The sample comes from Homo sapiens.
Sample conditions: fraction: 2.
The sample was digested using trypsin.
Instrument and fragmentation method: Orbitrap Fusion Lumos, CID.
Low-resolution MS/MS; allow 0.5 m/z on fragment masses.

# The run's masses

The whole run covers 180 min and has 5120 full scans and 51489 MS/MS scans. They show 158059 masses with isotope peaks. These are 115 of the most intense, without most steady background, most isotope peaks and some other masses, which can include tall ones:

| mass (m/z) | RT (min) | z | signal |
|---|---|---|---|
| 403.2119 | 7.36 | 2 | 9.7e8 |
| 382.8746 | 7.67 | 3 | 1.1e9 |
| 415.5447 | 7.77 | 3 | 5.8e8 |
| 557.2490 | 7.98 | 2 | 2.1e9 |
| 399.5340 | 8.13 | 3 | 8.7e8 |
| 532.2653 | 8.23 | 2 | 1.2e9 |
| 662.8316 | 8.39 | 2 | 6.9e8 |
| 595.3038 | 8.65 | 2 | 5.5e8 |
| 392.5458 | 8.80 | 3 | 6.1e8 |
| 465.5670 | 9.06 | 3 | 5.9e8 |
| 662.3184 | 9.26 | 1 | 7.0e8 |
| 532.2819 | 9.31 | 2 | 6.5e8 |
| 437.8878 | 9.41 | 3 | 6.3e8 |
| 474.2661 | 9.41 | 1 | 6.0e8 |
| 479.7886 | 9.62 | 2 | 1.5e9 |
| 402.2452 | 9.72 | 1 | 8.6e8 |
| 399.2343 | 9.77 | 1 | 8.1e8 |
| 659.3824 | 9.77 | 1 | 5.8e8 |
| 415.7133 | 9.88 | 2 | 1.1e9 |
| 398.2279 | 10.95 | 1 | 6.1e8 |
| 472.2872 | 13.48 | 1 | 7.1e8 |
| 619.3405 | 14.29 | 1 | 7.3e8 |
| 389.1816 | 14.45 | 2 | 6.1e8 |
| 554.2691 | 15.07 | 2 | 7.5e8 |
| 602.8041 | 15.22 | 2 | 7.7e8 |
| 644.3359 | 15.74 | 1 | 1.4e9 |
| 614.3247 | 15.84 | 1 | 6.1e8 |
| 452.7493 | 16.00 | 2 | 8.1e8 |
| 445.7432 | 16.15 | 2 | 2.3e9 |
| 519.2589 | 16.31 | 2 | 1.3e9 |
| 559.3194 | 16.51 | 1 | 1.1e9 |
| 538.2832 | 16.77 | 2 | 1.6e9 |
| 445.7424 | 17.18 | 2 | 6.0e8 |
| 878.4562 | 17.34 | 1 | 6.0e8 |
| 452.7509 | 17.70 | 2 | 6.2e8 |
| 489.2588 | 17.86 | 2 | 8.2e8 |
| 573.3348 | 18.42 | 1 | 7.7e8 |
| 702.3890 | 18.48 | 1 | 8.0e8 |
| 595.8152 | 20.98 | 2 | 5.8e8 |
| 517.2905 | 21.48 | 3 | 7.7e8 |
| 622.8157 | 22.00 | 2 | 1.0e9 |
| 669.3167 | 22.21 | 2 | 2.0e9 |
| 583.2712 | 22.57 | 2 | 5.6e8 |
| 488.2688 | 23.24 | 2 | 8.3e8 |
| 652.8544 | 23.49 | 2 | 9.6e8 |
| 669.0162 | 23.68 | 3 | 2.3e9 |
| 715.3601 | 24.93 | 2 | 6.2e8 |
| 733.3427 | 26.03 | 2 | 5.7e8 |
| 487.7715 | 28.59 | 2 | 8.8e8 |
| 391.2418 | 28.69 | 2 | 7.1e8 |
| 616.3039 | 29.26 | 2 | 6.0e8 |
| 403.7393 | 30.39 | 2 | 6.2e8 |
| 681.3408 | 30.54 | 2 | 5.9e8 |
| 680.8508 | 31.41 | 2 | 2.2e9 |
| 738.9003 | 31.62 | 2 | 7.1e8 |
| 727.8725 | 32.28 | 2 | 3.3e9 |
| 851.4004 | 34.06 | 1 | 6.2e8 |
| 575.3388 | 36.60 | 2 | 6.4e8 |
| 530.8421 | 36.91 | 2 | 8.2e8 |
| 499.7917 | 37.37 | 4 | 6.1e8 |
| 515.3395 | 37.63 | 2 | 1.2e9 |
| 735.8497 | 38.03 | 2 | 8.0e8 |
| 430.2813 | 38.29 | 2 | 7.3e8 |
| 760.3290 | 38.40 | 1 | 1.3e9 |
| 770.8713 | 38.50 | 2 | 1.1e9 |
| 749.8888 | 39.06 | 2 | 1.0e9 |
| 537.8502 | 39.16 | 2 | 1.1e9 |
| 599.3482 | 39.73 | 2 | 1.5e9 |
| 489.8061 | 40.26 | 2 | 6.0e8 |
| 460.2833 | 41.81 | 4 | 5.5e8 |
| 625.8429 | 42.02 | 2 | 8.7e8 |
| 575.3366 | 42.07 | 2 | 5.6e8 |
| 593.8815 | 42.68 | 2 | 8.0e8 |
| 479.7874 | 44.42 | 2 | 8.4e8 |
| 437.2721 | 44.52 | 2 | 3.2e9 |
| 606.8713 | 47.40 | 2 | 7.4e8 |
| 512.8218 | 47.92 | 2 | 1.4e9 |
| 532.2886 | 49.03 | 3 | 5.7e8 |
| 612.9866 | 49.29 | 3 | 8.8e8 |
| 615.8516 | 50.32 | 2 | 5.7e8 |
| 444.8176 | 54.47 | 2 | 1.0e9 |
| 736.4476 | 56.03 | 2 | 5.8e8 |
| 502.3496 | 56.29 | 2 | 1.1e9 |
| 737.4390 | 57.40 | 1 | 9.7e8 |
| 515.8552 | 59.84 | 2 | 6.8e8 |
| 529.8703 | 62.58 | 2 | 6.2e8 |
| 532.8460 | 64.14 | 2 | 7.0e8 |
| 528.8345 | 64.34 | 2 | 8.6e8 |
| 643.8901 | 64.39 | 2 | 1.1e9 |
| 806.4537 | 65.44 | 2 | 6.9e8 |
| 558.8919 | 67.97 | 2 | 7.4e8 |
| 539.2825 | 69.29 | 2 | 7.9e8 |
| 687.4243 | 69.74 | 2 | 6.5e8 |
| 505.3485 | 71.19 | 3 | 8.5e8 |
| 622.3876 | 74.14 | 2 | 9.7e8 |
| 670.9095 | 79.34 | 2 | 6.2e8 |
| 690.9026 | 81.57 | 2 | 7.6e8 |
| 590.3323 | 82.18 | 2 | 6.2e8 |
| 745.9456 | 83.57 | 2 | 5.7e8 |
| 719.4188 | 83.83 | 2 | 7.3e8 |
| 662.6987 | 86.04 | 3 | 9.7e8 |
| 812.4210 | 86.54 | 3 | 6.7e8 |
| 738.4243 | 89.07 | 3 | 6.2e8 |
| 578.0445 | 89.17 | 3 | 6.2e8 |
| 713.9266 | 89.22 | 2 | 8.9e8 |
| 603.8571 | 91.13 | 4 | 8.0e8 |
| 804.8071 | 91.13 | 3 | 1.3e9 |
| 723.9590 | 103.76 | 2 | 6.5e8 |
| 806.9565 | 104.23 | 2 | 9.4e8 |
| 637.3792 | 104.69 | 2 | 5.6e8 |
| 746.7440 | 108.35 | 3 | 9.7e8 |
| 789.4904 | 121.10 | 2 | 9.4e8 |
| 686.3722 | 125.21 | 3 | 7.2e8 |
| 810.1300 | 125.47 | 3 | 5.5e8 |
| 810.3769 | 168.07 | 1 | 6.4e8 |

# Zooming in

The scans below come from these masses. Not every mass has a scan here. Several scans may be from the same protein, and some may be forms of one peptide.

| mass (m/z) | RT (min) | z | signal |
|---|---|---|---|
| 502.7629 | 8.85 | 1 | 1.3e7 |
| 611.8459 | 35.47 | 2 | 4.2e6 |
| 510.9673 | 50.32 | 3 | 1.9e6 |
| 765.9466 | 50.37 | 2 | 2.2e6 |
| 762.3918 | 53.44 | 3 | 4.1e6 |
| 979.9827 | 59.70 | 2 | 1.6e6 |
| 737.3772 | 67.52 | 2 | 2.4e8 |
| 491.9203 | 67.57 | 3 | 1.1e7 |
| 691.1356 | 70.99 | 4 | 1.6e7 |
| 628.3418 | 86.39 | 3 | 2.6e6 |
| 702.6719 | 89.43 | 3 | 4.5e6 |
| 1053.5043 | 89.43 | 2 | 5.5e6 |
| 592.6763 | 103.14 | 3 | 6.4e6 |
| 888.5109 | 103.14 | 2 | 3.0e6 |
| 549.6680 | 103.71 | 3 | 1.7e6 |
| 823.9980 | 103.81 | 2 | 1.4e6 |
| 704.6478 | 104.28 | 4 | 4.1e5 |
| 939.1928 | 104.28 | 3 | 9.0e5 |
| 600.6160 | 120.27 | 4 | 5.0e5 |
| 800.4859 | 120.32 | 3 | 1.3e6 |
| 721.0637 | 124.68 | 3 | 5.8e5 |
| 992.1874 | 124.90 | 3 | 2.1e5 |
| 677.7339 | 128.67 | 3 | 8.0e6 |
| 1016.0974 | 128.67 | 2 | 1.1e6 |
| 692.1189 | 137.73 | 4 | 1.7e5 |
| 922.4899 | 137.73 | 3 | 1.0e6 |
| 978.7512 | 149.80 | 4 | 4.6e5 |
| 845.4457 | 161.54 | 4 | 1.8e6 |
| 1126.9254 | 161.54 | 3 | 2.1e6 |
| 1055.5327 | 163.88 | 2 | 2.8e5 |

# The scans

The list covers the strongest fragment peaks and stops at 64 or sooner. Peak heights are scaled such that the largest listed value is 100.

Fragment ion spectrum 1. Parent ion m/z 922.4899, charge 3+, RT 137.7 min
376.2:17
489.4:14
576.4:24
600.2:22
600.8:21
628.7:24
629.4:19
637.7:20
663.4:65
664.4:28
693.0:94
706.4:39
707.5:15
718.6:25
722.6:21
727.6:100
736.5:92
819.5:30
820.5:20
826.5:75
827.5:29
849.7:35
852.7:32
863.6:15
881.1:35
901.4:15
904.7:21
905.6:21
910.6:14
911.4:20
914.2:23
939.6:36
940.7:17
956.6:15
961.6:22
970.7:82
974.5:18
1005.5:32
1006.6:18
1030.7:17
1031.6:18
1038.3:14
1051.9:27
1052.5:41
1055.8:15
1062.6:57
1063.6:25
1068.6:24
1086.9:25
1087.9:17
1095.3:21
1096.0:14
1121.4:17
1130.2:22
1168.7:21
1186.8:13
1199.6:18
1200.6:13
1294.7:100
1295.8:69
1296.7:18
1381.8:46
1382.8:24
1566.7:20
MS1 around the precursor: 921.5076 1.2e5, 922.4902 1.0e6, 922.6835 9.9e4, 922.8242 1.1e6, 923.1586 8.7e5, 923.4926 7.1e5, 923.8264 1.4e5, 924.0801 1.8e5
Identified fragments:
ion	m/z
y1	376.2
y2	489.4
y3	576.4
y4	663.4
y5	826.5
y6	939.6
y7	1068.6
y9	1294.7
y10	1381.8
y12	1566.7
y13++	852.7
y14++	881.1
y15++	974.5
y16++	1030.7
y18++	1168.7
b4	706.4
b5	819.5
b6	1005.5
b7	1062.6
b8	1199.6
b8++	600.8
b10++	693.0
b11++	736.5
b13++	849.7
b14++	914.2
b15++	970.7
b16++	1051.9
b17++	1096.0
b11-H2O++	727.6
b15-H2O++	961.6
b18-H2O++	1130.2
b19-H2O++	1186.8
y4 isotope	664.4
b4 isotope	707.5
b5 isotope	820.5
y5 isotope	827.5
y6 isotope	940.7
b6 isotope	1006.6
b7 isotope	1063.6
b8 isotope	1200.6
y9 isotope	1295.8
y10 isotope	1382.8
Possible identities:
  [TMT6plex]-SIFELWGHGQSPEELYSSLK[TMT6plex] (very strong, 99%)
Source protein: tRNA (guanine(10)-N(2))-methyltransferase TRMT11 (TRMT11, Q7Z4G4)

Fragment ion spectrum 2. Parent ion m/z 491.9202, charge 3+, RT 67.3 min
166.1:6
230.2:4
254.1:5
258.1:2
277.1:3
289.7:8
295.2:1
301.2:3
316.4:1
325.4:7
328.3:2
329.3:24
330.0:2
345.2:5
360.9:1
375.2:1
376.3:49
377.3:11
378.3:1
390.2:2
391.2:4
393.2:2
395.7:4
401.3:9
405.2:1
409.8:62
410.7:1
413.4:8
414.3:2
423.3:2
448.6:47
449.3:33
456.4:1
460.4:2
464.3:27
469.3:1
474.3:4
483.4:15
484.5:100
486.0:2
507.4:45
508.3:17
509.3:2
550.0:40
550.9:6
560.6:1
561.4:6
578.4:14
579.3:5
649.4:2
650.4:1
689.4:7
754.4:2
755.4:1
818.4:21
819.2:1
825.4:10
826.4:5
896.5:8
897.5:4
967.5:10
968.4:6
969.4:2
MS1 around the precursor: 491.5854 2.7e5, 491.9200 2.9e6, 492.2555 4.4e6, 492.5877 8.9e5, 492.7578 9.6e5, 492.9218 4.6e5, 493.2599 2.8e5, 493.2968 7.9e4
Identified fragments:
ion	m/z
y1	376.3
y2	507.4
y2++	254.1
y3	578.4
y3++	289.7
y4++	325.4
b4	754.4
b5	825.4
b5++	413.4
b6	896.5
b6++	448.6
b7	967.5
b7++	484.5
b8++	550.0
y3-NH3	561.4
y1 isotope	377.3
y3 isotope	579.3
b4 isotope	755.4
b5 isotope	826.4
b6 isotope	897.5
b7 isotope	968.4
Possible identities:
  [TMT6plex]-YDDMAAAMK[TMT6plex] (very strong, 99%)
Source protein: 14-3-3 protein gamma (YWHAG, P61981) (or a close relative)

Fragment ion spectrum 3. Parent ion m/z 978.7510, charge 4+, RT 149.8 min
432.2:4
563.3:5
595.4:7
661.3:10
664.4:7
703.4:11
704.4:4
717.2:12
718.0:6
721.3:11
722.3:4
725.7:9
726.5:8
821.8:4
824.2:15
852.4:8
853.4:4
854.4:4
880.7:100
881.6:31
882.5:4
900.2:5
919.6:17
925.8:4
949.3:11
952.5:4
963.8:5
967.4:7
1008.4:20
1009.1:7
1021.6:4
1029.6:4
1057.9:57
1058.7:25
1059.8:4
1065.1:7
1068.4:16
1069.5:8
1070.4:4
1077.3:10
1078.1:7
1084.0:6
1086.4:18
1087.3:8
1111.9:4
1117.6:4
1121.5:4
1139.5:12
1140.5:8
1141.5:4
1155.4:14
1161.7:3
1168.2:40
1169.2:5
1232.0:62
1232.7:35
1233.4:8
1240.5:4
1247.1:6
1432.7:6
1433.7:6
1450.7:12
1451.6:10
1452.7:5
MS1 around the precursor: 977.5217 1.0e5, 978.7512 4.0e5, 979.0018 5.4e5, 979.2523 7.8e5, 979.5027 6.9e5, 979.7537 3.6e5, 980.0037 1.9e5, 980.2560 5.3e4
Identified fragments:
ion	m/z
y3	432.2
y4	563.3
y5	664.4
y6	721.3
y7	852.4
y8	967.4
y9	1068.4
y10	1139.5
y13	1450.7
y13++	725.7
b14++	824.2
b15++	880.7
b18++	1008.4
b19++	1057.9
b20++	1086.4
b22++	1232.0
y6-H2O	703.4
y10-H2O	1121.5
y20++ or b20-H2O++	1077.3
y6 isotope	722.3
y7 isotope	853.4
y9 isotope	1069.5
y10 isotope	1140.5
y13 isotope	1451.6
Possible identities:
  [TMT6plex]-FTQAGSEVSALLGRIPSAVGYQPTLATDMGTMQER (very strong, 99%)
Source protein: ATP synthase F(1) complex subunit beta, mitochondrial (ATP5F1B, P06576)

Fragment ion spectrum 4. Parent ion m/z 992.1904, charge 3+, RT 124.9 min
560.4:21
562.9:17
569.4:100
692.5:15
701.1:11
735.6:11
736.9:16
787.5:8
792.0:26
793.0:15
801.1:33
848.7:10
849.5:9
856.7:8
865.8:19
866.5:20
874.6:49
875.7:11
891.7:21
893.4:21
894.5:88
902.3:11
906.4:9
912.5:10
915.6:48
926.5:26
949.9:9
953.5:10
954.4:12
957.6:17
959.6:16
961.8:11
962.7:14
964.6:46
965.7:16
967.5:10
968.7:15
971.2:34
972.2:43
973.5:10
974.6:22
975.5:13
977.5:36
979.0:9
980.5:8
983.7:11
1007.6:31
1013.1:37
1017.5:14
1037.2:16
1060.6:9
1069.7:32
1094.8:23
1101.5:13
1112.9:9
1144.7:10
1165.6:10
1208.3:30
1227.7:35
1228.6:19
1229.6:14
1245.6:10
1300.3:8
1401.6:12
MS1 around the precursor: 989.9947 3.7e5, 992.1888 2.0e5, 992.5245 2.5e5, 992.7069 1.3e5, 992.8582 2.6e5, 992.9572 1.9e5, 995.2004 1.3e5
Identified fragments:
ion	m/z
y3	560.4
y5	787.5
y6	902.3
y7	1017.5
y9	1227.7
y15++	983.7
b7++	562.9
b9++	701.1
b11++	801.1
b12++	874.6
b15++	1037.2
b16++	1094.8
b18++	1208.3
b20++	1300.3
b11-H2O++	792.0
b10-H2O++ or y11-H2O++	735.6
y9 isotope	1228.6
Possible identities:
  [TMT6plex]-HREDIEDYISLFPLDDVQPSK[TMT6plex] (very strong, 99%)
Source protein: Mediator of RNA polymerase II transcription subunit 24 (MED24, O75448)

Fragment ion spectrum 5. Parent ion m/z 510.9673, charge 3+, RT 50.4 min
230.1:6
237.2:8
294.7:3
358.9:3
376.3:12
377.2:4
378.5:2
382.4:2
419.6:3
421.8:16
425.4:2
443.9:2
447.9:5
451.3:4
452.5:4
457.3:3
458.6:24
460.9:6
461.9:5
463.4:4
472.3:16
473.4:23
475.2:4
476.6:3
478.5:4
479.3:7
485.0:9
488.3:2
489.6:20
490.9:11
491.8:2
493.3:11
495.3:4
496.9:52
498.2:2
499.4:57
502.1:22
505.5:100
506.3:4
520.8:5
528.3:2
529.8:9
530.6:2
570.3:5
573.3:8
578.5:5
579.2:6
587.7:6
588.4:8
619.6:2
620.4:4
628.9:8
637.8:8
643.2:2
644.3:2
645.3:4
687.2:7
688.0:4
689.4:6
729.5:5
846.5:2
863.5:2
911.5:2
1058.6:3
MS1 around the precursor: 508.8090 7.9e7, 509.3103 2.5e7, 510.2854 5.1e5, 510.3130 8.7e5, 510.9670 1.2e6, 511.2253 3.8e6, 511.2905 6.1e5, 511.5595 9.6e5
Identified fragments:
ion	m/z
y1	376.3
y2	473.4
y2++	237.2
y3	588.4
y4	689.4
y6++	458.6
y7++	502.1
b2	457.3
b3	528.3
b5	729.5
b6++	421.8
b7++	472.3
b8	1058.6
b8++	529.8
y7-H2O++	493.3
y1 isotope	377.2
Possible identities:
  [TMT6plex]-QVASNLTDPK[TMT6plex] (very strong, 99%)
Source protein: Spatacsin (SPG11, Q96JI7)

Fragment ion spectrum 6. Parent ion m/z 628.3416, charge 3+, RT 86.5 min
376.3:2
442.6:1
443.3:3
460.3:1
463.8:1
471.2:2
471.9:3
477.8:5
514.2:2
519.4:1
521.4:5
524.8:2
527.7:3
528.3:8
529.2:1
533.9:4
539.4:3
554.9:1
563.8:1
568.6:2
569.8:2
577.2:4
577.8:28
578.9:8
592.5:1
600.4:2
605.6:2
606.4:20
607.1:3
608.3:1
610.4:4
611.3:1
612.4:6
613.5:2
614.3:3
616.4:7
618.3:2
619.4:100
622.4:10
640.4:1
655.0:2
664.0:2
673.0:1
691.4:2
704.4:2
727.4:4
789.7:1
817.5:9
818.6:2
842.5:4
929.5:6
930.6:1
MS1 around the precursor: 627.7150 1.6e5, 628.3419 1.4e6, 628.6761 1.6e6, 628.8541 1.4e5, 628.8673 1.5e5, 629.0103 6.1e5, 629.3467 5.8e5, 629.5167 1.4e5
Identified fragments:
ion	m/z
y1	376.3
y2	539.4
y4	727.4
y5	842.5
y6	929.5
y7++	533.9
b4	704.4
b5	817.5
b6++	477.8
b5 isotope	818.6
y6 isotope	930.6
Possible identities:
  [TMT6plex]-MVPFLHSDSTYK[TMT6plex] (very strong, 99%)
Source protein: tRNA (guanine(10)-N(2))-methyltransferase TRMT11 (TRMT11, Q7Z4G4)

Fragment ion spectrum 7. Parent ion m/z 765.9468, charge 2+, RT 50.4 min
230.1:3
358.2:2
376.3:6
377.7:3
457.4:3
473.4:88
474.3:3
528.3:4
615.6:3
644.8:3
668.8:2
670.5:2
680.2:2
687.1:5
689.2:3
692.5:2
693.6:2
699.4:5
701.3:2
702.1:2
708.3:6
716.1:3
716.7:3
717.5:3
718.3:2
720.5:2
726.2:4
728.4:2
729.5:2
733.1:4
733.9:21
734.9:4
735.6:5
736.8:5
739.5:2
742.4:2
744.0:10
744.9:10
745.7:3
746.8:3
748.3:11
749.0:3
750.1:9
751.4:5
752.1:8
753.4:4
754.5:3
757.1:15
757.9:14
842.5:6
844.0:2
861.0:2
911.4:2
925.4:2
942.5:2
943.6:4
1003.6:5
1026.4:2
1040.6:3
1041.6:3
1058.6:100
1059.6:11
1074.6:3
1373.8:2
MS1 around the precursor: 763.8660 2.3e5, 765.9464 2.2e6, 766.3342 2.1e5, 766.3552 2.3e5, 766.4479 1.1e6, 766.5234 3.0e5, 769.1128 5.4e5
Same neutral mass as scan 5, at another charge and at about the same time. Shared peaks include scan 5's b2, b3, b5, b8, y1 and y2.
Identified fragments:
ion	m/z
y1	376.3
y2	473.4
y7	1003.6
y8	1074.6
b1	358.2
b2	457.4
b3	528.3
b5	729.5
b6	842.5
b7	943.6
b8	1058.6
b8-H2O	1040.6
b8-NH3	1041.6
precursor-H2O++	757.1
y2 isotope	474.3
b8 isotope	1059.6
Possible identities:
  [TMT6plex]-QVASNLTDPK[TMT6plex] (very strong, 99%)
Source protein: Spatacsin (SPG11, Q96JI7)

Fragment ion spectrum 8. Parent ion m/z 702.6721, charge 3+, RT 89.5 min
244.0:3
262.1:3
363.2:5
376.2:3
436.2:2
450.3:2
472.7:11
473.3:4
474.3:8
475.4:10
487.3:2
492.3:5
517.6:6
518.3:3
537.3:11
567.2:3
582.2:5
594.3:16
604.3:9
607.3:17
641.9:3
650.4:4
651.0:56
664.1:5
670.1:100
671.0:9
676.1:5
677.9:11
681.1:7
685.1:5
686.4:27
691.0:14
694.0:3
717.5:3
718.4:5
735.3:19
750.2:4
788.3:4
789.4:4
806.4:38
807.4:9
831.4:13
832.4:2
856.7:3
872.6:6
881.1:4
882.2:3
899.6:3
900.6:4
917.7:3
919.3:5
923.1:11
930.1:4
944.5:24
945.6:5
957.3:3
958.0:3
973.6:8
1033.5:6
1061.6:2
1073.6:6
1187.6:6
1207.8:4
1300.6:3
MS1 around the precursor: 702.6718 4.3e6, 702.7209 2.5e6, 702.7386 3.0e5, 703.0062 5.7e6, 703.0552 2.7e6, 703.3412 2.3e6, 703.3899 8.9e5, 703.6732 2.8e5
Identified fragments:
ion	m/z
y3	363.2
y4	492.3
y5	607.3
y6	735.3
y7	806.4
y9	1033.5
b2	474.3
b5	831.4
b6	944.5
b7	1073.6
b7++	537.3
b8	1187.6
b8++	594.3
b9	1300.6
b9++	651.0
b13++	872.6
b14++	923.1
y7-H2O	788.3
b9-H2O++	641.9
y7 isotope	807.4
b5 isotope	832.4
b6 isotope	945.6
Possible identities:
  [TMT6plex]-EDEDLIENLAQDETSR (very strong, 99%)
Source protein: Protein Mdm4 (MDM4, O15151)

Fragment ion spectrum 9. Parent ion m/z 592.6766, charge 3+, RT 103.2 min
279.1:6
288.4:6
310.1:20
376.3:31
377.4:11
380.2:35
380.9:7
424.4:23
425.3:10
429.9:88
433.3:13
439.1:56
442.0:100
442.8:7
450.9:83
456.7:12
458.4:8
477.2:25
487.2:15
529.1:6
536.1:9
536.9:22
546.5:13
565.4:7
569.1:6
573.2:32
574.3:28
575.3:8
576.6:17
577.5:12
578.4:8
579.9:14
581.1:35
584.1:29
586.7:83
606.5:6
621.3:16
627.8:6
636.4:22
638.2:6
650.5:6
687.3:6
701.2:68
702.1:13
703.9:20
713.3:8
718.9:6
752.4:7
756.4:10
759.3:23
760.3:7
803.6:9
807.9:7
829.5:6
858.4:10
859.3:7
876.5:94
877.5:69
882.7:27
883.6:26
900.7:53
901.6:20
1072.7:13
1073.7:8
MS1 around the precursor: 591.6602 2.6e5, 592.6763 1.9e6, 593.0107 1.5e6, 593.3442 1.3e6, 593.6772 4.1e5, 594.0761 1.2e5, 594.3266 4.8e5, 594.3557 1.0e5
Identified fragments:
ion	m/z
y1	376.3
y2	477.2
y5	803.6
y6	900.7
y6++	450.9
b6	876.5
b6++	439.1
b7++	487.2
b8	1072.7
b8++	536.9
b10++	650.5
b11++	701.2
b5-H2O	759.3
b6-H2O++	429.9
precursor-H2O+++	586.7
y1 isotope	377.4
b5-H2O isotope	760.3
y6 isotope	901.6
b8 isotope	1073.7
Possible identities:
  [TMT6plex]-TPMMSVPVLNTK[TMT6plex] (strong, 90%)
Source protein: DNA-directed RNA polymerase I subunit RPA1 (POLR1A, O95602)

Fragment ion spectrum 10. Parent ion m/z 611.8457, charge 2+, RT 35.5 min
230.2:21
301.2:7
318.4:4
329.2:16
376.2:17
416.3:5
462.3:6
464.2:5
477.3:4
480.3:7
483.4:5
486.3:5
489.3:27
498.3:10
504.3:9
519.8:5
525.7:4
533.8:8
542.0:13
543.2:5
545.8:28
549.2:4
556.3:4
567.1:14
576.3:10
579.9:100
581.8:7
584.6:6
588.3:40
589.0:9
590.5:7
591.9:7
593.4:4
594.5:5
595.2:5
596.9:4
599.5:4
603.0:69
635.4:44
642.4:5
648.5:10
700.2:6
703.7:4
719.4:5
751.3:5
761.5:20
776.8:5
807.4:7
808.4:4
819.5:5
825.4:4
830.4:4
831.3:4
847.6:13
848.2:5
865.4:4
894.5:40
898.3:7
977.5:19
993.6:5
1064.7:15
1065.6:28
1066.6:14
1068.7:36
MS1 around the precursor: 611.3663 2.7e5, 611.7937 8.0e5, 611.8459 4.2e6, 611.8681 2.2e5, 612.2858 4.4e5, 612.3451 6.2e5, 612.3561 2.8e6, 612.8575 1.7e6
Identified fragments:
ion	m/z
y1	376.2
y2	504.3
y3	635.4
y5	807.4
y6	894.5
b1	329.2
b2	416.3
b4	588.3
b5	719.4
y2-H2O	486.3
b6-NH3	830.4
a1	301.2
precursor-H2O++	603.0
y5 isotope	808.4
Possible identities:
  [TMT6plex]-VSGDMQK[TMT6plex] (strong, 95%)
Source protein: 14 kDa phosphohistidine phosphatase (PHPT1, Q9NRX4)

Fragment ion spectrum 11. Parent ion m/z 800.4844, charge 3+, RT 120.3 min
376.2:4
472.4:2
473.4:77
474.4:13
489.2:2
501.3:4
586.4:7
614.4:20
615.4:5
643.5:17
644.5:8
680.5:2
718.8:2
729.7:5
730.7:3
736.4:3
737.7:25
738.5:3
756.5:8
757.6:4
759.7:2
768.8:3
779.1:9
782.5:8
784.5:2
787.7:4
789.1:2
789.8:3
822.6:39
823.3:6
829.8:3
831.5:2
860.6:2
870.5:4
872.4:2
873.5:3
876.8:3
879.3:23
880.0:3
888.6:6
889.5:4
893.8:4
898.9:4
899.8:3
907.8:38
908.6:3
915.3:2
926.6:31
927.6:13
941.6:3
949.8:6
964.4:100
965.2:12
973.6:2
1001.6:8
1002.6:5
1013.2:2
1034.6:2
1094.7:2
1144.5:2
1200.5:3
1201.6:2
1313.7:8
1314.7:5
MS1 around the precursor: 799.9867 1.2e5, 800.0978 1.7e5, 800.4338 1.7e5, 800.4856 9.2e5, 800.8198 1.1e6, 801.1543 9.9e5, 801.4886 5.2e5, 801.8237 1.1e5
Identified fragments:
ion	m/z
y1	376.2
y2	473.4
y3	586.4
y4	643.5
y5	756.5
y13++	737.7
b3	501.3
b4	614.4
b7	926.6
b15++	822.6
b16++	879.3
b17++	907.8
b18++	964.4
y9-NH3	1094.7
y2 isotope	474.4
b4 isotope	615.4
y4 isotope	644.5
y5 isotope	757.6
b7 isotope	927.6
Possible identities:
  [TMT6plex]-SALLPSQPPPAAVNALGLPK[TMT6plex] (strong, 90%)
Source protein: Palladin (PALLD, Q8WX93)

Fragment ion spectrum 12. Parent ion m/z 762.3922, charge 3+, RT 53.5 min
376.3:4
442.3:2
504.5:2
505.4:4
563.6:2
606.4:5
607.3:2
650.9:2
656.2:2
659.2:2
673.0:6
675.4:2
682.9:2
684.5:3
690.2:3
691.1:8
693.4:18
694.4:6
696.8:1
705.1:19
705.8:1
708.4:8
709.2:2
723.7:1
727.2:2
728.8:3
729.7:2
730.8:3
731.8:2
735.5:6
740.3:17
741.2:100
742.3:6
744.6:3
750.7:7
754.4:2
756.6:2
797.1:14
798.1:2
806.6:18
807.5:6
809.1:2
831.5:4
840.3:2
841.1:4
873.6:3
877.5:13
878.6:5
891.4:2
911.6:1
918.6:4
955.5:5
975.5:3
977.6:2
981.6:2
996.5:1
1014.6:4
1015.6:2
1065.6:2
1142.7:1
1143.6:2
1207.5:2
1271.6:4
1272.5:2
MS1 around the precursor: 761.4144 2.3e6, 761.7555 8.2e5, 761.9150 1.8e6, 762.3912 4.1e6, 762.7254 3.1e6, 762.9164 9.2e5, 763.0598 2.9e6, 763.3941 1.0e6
Identified fragments:
ion	m/z
y1	376.3
y2	505.4
y3	606.4
y4	693.4
y5	806.6
y6	877.5
y7	1014.6
y8	1142.7
b7	975.5
b10	1271.6
b11++	705.1
b12++	740.3
b13++	797.1
b16++	955.5
y3 isotope	607.3
y4 isotope	694.4
y5 isotope	807.5
y6 isotope	878.6
y7 isotope	1015.6
b10 isotope	1272.5
Possible identities:
  [TMT6plex]-GYSM[Oxidation]AYGPAQHAISTEK[TMT6plex] (very strong, 99%)
Source protein: 14 kDa phosphohistidine phosphatase (PHPT1, Q9NRX4)

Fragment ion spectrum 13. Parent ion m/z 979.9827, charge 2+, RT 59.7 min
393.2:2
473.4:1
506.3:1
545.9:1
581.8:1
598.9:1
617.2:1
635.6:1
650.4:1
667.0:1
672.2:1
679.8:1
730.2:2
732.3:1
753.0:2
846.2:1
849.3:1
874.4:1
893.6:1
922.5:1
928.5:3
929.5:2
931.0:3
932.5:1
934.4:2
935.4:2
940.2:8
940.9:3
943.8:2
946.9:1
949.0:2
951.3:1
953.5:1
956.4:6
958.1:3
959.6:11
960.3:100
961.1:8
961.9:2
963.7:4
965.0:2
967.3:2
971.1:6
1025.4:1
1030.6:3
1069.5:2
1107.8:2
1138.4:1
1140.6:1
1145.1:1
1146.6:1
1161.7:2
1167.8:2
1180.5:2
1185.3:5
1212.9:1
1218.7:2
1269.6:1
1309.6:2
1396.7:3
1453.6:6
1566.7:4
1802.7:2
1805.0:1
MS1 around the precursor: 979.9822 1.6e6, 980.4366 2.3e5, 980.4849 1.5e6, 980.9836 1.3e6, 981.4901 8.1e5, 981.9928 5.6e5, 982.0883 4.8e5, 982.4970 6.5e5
Identified fragments:
ion	m/z
y11	1396.7
y12	1453.6
y13	1566.7
b1	393.2
precursor-H2O++	971.1
Possible identities:
  [TMT6plex]-YIGSYQQC[Carbamidomethyl]INEAQR (strong, 90%)
Source protein: Coatomer subunit epsilon (COPE, O14579)

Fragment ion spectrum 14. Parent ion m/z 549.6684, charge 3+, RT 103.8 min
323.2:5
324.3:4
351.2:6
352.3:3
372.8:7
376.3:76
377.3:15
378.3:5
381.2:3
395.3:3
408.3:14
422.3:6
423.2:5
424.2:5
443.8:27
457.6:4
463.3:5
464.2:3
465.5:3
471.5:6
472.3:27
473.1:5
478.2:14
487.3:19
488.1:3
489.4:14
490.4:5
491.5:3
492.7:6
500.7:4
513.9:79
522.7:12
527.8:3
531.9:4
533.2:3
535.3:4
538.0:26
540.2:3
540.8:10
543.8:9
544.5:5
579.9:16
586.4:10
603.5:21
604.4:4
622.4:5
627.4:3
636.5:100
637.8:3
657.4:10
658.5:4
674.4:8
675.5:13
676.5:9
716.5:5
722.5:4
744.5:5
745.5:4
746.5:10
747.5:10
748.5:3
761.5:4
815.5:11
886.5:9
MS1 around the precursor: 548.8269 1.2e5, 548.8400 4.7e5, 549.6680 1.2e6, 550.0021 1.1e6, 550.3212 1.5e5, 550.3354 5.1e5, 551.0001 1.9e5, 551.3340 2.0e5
Identified fragments:
ion	m/z
y1	376.3
y2	489.4
y3	603.5
y4	674.4
y5	761.5
y5++	381.2
y8++	531.9
b2	472.3
b4	716.5
b5	815.5
b6	886.5
b6++	443.8
b7++	487.3
b10++	636.5
y3-NH3	586.4
y4-NH3	657.4
b8-H2O++	513.9
b8++ or y8-H2O++	522.7
precursor-H2O+++	543.8
y1 isotope	377.3
b2 isotope	473.1
y2 isotope	490.4
y3 isotope	604.4
y4-NH3 isotope	658.5
Possible identities:
  [TMT6plex]-EILMVASANIK[TMT6plex] (very strong, 99%)
Source protein: DNA-directed RNA polymerase I subunit RPA1 (POLR1A, O95602)

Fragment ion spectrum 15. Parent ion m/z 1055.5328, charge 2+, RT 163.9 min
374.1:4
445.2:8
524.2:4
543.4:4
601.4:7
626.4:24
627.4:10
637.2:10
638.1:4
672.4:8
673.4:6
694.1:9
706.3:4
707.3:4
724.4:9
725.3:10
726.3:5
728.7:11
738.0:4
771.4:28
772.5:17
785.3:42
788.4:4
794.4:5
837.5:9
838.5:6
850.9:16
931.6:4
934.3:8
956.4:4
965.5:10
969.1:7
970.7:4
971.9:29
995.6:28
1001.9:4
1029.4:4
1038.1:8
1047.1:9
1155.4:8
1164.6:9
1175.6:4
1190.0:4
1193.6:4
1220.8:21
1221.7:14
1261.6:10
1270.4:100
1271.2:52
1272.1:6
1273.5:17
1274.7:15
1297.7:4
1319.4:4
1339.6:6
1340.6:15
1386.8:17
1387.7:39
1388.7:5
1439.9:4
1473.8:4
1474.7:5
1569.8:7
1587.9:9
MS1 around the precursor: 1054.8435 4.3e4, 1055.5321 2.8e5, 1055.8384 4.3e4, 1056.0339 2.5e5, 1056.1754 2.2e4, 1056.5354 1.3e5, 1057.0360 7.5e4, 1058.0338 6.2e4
Identified fragments:
ion	m/z
y4	524.2
y5	637.2
y6	724.4
y7	837.5
y11	1339.6
b3	601.4
b4	672.4
b5	771.4
b6	931.6
b9	1273.5
b10	1386.8
b11	1473.8
y6-H2O	706.3
y6-NH3	707.3
b12-NH3	1569.8
y5 isotope	638.1
b5 isotope	772.5
b9 isotope	1274.7
b11 isotope	1474.7
Possible identities:
  [TMT6plex]-ELEAVC[Carbamidomethyl]QDVLSLLDNY (strong, 90%)
Source protein: 14-3-3 protein gamma (YWHAG, P61981)

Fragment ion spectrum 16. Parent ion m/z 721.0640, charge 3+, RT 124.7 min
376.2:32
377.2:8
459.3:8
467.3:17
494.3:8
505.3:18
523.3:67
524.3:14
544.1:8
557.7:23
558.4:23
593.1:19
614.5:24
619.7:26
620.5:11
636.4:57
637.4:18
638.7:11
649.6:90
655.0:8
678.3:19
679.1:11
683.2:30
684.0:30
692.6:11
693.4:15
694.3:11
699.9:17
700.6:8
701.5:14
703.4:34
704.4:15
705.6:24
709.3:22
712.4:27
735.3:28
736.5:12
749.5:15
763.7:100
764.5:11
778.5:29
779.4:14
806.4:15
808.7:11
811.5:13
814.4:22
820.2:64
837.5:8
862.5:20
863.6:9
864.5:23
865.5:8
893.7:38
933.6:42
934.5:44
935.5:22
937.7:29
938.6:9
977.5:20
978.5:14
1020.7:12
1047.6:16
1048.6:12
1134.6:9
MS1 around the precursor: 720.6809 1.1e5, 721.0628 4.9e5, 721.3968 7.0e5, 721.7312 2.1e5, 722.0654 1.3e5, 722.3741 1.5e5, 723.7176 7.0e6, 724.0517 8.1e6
Identified fragments:
ion	m/z
y1	376.2
y2	523.3
y3	636.4
y4	735.3
y5	864.5
b2	505.3
b4	749.5
b5	862.5
b6	933.6
b8	1134.6
b9++	649.6
b11++	763.7
b12++	820.2
b13++	893.7
y1 isotope	377.2
y2 isotope	524.3
y3 isotope	637.4
y4 isotope	736.5
b5 isotope	863.6
y5 isotope	865.5
Possible identities:
  [TMT6plex]-QFPFLASNYEVIM[Oxidation]K[TMT6plex] (very strong, 99%)
Source protein: DNA-directed RNA polymerase I subunit RPA1 (POLR1A, O95602)

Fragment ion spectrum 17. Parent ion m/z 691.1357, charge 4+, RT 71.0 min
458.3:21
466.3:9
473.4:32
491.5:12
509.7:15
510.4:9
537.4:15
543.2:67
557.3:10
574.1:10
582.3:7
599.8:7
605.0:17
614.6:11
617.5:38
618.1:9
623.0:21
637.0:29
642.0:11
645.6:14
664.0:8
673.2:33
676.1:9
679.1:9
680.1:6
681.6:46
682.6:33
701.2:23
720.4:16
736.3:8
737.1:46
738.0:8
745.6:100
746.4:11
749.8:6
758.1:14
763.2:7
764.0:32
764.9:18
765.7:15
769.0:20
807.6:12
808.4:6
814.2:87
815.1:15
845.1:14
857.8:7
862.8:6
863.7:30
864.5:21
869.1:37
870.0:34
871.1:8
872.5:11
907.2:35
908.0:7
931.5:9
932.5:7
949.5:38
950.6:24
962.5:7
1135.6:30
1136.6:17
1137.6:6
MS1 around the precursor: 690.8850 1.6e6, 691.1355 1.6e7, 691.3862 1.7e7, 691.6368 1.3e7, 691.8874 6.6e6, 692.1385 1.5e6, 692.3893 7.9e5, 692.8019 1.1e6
Identified fragments:
ion	m/z
y2	473.4
y6++	574.1
y7++	617.5
y9++	745.6
y10++	814.2
y10+++	543.2
y11++	907.2
y15+++	769.0
b2	458.3
b3	557.3
b4	720.4
b6	949.5
b7	1135.6
b8++	637.0
b9++	701.2
b12++	872.5
b15+++	764.0
y8++ or y13+++	681.6
y4 or b6-H2O	931.5
b6 isotope	950.6
b7 isotope	1136.6
Possible identities:
  [TMT6plex]-LDVYTQWHQQSQSTK[TMT6plex]PK[TMT6plex] (very strong, 99%)
Source protein: Palladin (PALLD, Q8WX93)

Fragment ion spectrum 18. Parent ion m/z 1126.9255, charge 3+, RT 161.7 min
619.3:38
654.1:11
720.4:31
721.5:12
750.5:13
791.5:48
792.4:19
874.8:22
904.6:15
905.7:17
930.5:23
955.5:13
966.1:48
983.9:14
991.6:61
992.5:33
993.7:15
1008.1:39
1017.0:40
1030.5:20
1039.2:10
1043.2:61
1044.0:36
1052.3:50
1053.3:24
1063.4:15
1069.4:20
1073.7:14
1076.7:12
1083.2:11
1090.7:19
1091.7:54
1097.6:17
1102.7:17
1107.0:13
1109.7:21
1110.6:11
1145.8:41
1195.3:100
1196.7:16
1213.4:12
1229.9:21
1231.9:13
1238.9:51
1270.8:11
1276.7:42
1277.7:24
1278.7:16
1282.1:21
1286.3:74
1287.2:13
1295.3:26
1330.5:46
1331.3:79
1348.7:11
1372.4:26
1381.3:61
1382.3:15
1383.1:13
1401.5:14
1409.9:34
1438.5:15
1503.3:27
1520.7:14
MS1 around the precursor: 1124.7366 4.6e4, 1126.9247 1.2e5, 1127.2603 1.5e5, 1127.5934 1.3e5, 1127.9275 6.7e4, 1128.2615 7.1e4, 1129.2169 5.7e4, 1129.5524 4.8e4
Identified fragments:
ion	m/z
y4	619.3
y5	720.4
y6	791.5
y7	904.6
y8	991.6
y9	1090.7
y10	1276.7
b14++	930.5
b15++	966.1
b16++	1017.0
b17++	1052.3
b22++	1330.5
b17-H2O++	1043.2
y5 isotope	721.5
y6 isotope	792.4
y8 isotope	992.5
y10 isotope	1277.7
Possible identities:
  [TMT6plex]-RMQDLDEDATLTQLATAWVSLATGGEK[TMT6plex] (strong, 90%)
Source protein: Coatomer subunit epsilon (COPE, O14579)

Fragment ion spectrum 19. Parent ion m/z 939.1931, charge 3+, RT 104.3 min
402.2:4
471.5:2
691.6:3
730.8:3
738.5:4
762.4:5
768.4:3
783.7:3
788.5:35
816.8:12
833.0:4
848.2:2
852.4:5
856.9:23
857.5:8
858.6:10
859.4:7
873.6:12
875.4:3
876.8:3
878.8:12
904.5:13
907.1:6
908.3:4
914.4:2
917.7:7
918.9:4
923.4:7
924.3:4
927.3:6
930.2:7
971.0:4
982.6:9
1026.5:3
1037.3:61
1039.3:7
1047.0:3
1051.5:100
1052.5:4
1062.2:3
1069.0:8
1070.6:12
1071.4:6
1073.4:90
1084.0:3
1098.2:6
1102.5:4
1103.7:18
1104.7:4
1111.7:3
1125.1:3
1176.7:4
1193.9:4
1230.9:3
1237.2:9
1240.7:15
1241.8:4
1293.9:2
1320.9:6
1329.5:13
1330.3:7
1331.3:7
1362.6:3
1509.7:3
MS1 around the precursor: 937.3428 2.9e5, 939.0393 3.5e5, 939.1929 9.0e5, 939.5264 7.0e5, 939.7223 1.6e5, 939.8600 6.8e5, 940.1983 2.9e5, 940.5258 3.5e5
Identified fragments:
ion	m/z
y5	738.5
y6	852.4
y7	923.4
y8	1070.6
y10	1240.7
y12++	856.9
y13++	914.4
y14++	971.0
y19++	1193.9
y20++	1237.2
b6	762.4
b7	875.4
b9	1103.7
b11++	788.5
b12++	816.8
b13++	873.6
b15++	982.6
y7 isotope	924.3
b9 isotope	1104.7
y10 isotope	1241.8
Possible identities:
  [TMT6plex]-LSSGTSLLDK[TMT6plex]DGIFANSTSSK[TMT6plex] (very strong, 99%)
Source protein: Unconventional myosin-IXa (MYO9A, B2RTY4)

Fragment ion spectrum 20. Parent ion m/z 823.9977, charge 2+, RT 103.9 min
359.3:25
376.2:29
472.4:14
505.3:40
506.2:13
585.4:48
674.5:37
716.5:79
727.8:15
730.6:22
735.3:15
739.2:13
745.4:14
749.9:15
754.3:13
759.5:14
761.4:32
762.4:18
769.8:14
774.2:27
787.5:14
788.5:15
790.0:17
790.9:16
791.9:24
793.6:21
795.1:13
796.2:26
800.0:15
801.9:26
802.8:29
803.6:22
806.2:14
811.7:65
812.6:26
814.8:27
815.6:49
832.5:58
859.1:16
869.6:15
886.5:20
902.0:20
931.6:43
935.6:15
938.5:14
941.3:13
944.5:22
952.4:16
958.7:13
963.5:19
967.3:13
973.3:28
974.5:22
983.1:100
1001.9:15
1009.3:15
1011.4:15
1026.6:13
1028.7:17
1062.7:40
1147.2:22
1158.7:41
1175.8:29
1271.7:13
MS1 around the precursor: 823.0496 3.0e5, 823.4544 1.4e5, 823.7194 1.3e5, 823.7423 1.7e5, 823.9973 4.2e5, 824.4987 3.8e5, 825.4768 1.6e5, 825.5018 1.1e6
Same neutral mass as scan 14, in a different charge state and at about the same time. Recurring here: scan 14's b4, y1, y4 and y5.
Identified fragments:
ion	m/z
y1	376.2
y4	674.5
y5	761.4
y6	832.5
y7	931.6
y8	1062.7
y9	1175.8
b1	359.3
b3	585.4
b4	716.5
b9	1158.7
b10	1271.7
b8-H2O	1026.6
a5	787.5
b2 or y2-NH3	472.4
y5 isotope	762.4
Possible identities:
  [TMT6plex]-EILMVASANIK[TMT6plex] (very strong, 99%)
Source protein: DNA-directed RNA polymerase I subunit RPA1 (POLR1A, O95602)

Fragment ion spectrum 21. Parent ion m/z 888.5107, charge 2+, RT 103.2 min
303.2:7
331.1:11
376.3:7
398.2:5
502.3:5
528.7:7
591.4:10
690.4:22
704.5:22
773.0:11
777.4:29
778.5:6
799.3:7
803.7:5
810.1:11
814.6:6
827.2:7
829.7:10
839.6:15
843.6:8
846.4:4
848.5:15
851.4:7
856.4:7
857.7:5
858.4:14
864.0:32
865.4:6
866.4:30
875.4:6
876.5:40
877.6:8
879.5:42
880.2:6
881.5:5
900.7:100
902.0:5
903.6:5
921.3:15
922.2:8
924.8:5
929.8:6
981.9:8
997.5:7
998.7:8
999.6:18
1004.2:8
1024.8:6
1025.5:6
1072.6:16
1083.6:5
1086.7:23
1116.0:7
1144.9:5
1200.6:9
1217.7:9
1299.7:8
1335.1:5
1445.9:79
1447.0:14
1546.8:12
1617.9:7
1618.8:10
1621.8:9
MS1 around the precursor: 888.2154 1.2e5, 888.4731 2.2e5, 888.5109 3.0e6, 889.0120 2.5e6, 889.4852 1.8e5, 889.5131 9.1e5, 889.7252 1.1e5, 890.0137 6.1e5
Same neutral mass as scan 9, in a different charge state and at about the same time. Shared peaks include scan 9's b6, b8, y1, y5 and y6.
Identified fragments:
ion	m/z
y1	376.3
y3	591.4
y4	704.5
y5	803.7
y6	900.7
y7	999.6
y8	1086.7
y9	1217.7
y11	1445.9
b1	331.1
b4	690.4
b5	777.4
b6	876.5
b8	1072.6
b10	1299.7
b6-H2O	858.4
a1	303.2
a6	848.5
precursor-H2O++	879.5
b5 isotope	778.5
b6 isotope	877.6
y11 isotope	1447.0
Possible identities:
  [TMT6plex]-TPMMSVPVLNTK[TMT6plex] (very strong, 99%)
Source protein: DNA-directed RNA polymerase I subunit RPA1 (POLR1A, O95602)

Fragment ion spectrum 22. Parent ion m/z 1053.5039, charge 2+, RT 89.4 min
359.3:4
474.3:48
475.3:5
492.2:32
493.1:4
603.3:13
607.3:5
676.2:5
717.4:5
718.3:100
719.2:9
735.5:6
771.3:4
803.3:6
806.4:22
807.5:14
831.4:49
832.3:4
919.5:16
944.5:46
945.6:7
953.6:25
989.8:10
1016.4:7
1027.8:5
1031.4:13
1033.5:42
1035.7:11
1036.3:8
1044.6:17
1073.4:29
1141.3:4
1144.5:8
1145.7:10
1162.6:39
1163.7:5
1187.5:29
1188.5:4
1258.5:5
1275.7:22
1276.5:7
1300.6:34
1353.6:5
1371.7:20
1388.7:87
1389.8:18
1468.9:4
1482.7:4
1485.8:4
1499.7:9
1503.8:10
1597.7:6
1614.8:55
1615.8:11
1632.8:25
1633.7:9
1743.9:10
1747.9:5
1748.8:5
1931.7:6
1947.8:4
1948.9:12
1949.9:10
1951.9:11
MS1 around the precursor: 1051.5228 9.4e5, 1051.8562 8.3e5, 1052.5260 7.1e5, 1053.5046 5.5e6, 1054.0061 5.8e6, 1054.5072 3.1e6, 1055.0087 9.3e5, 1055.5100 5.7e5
The same neutral mass as scan 8, in a different charge state and at about the same time. Recurring here: scan 8's b7, b8, b9, y4, y5, y6, y7 and y9.
Identified fragments:
ion	m/z
y4	492.2
y5	607.3
y6	735.5
y7	806.4
y8	919.5
y9	1033.5
y10	1162.6
y11	1275.7
y12	1388.7
y13	1503.8
y14	1632.8
y15	1747.9
b1	359.3
b2	474.3
b3	603.3
b4	718.3
b5	831.4
b6	944.5
b7	1073.4
b8	1187.5
b9	1300.6
b10	1371.7
b11	1499.7
b12	1614.8
b13	1743.9
y6-H2O	717.4
y9-NH3	1016.4
y10-H2O	1144.5
y13-H2O	1485.8
b10-H2O	1353.6
b11-NH3	1482.7
b12-NH3	1597.7
a5	803.3
precursor-H2O++	1044.6
y4 isotope	493.1
b4 isotope	719.2
y7 isotope	807.5
b5 isotope	832.3
b6 isotope	945.6
y10 isotope	1163.7
b8 isotope	1188.5
y11 isotope	1276.5
y12 isotope	1389.8
y14 isotope	1633.7
y15 isotope	1748.8
Possible identities:
  [TMT6plex]-EDEDLIENLAQDETSR (very strong, 99%)
Source protein: Protein Mdm4 (MDM4, O15151)

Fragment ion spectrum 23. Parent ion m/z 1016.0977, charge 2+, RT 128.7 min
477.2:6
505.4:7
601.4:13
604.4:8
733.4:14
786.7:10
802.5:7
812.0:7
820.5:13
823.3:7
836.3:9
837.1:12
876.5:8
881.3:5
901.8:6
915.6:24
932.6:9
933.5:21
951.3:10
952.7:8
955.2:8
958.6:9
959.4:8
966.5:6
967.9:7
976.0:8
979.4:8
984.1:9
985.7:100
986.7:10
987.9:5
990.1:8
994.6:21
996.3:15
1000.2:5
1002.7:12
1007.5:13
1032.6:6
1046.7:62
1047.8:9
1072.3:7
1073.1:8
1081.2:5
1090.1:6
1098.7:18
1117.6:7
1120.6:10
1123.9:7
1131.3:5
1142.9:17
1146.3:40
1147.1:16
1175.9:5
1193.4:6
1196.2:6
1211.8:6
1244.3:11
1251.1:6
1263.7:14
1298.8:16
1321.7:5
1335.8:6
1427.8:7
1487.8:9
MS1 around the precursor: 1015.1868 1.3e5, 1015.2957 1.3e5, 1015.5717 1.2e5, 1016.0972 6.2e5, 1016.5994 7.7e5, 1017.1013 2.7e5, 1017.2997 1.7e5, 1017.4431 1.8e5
Identified fragments:
ion	m/z
y7	985.7
y8	1098.7
y9	1211.8
y10	1298.8
b4	733.4
b5	820.5
b6	933.5
b7	1046.7
b5-H2O	802.5
b6-H2O	915.6
b3 or y3	604.4
y7 isotope	986.7
b7 isotope	1047.8
Possible identities:
  [TMT6plex]-QFVESLLPGNLVEK[TMT6plex] (very strong, 99%)
Source protein: DnaJ homolog subfamily C member 16 (DNAJC16, Q9Y2G8)

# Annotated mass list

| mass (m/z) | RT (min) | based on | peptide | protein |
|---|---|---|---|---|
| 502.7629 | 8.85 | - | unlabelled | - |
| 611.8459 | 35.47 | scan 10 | [TMT6plex]-VSGDMQK[TMT6plex] | PHPT1 |
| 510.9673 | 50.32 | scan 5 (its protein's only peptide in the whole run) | [TMT6plex]-QVASNLTDPK[TMT6plex] | SPG11 (rests on one peptide) |
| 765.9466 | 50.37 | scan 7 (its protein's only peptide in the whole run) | [TMT6plex]-QVASNLTDPK[TMT6plex] | SPG11 (rests on one peptide) |
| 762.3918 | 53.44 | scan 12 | [TMT6plex]-GYSM[Oxidation]AYGPAQHAISTEK[TMT6plex] | PHPT1 |
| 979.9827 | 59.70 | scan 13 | [TMT6plex]-YIGSYQQC[Carbamidomethyl]INEAQR | COPE |
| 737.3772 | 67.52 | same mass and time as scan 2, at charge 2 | [TMT6plex]-YDDMAAAMK[TMT6plex] | YWHAG (or a close relative) |
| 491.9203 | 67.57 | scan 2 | [TMT6plex]-YDDMAAAMK[TMT6plex] | YWHAG (or a close relative) |
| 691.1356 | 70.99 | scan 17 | [TMT6plex]-LDVYTQWHQQSQSTK[TMT6plex]PK[TMT6plex] | PALLD |
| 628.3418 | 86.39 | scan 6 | [TMT6plex]-MVPFLHSDSTYK[TMT6plex] | TRMT11 |
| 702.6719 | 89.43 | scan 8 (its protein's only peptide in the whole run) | [TMT6plex]-EDEDLIENLAQDETSR | MDM4 (rests on one peptide) |
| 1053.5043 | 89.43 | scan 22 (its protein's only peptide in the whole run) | [TMT6plex]-EDEDLIENLAQDETSR | MDM4 (rests on one peptide) |
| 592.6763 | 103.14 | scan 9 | [TMT6plex]-TPMMSVPVLNTK[TMT6plex] | POLR1A |
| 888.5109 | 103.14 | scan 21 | [TMT6plex]-TPMMSVPVLNTK[TMT6plex] | POLR1A |
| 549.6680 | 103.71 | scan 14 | [TMT6plex]-EILMVASANIK[TMT6plex] | POLR1A |
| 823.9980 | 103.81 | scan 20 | [TMT6plex]-EILMVASANIK[TMT6plex] | POLR1A |
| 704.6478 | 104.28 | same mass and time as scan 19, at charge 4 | [TMT6plex]-LSSGTSLLDK[TMT6plex]DGIFANSTSSK[TMT6plex] | MYO9A |
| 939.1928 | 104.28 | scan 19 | [TMT6plex]-LSSGTSLLDK[TMT6plex]DGIFANSTSSK[TMT6plex] | MYO9A |
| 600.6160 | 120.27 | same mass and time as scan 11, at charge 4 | [TMT6plex]-SALLPSQPPPAAVNALGLPK[TMT6plex] | PALLD |
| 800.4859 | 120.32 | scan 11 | [TMT6plex]-SALLPSQPPPAAVNALGLPK[TMT6plex] | PALLD |
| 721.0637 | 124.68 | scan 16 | [TMT6plex]-QFPFLASNYEVIM[Oxidation]K[TMT6plex] | POLR1A |
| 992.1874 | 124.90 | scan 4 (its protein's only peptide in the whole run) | [TMT6plex]-HREDIEDYISLFPLDDVQPSK[TMT6plex] | MED24 (rests on one peptide) |
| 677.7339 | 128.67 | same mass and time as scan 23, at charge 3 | [TMT6plex]-QFVESLLPGNLVEK[TMT6plex] | DNAJC16 |
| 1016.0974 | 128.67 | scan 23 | [TMT6plex]-QFVESLLPGNLVEK[TMT6plex] | DNAJC16 |
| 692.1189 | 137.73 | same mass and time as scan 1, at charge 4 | [TMT6plex]-SIFELWGHGQSPEELYSSLK[TMT6plex] | TRMT11 |
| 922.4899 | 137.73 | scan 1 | [TMT6plex]-SIFELWGHGQSPEELYSSLK[TMT6plex] | TRMT11 |
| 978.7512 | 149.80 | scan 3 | [TMT6plex]-FTQAGSEVSALLGRIPSAVGYQPTLATDMGTMQER | ATP5F1B |
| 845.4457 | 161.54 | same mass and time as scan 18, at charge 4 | [TMT6plex]-RMQDLDEDATLTQLATAWVSLATGGEK[TMT6plex] | COPE |
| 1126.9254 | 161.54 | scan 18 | [TMT6plex]-RMQDLDEDATLTQLATAWVSLATGGEK[TMT6plex] | COPE |
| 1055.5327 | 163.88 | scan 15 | [TMT6plex]-ELEAVC[Carbamidomethyl]QDVLSLLDNY | YWHAG |

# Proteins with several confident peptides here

- Scans 1 and 6: 2 peptides of tRNA (guanine(10)-N(2))-methyltransferase TRMT11 (TRMT11, Q7Z4G4). These scans cover residues 72-91 and 98-109 of its 463 residues.
- Scans 2 and 15: 2 peptides of 14-3-3 protein gamma (YWHAG, P61981). These scans cover residues 20-28 and 92-107 of its 247 residues. 1 of the peptides could also come from a close relative.
- Scans 9, 14, 16, 20 and 21: 3 peptides of DNA-directed RNA polymerase I subunit RPA1 (POLR1A, O95602). These scans cover residues 1036-1049 and 1250-1272 of its 1720 residues.
- Scans 10 and 12: 2 peptides of 14 kDa phosphohistidine phosphatase (PHPT1, Q9NRX4). These scans cover residues 60-66 and 92-108 of its 125 residues.
- Scans 11 and 17: 2 peptides of Palladin (PALLD, Q8WX93). These scans cover residues 855-874 and 1323-1339 of its 1383 residues.
- Scans 13 and 18: 2 peptides of Coatomer subunit epsilon (COPE, O14579). These scans cover residues 27-40 and 171-197 of its 308 residues.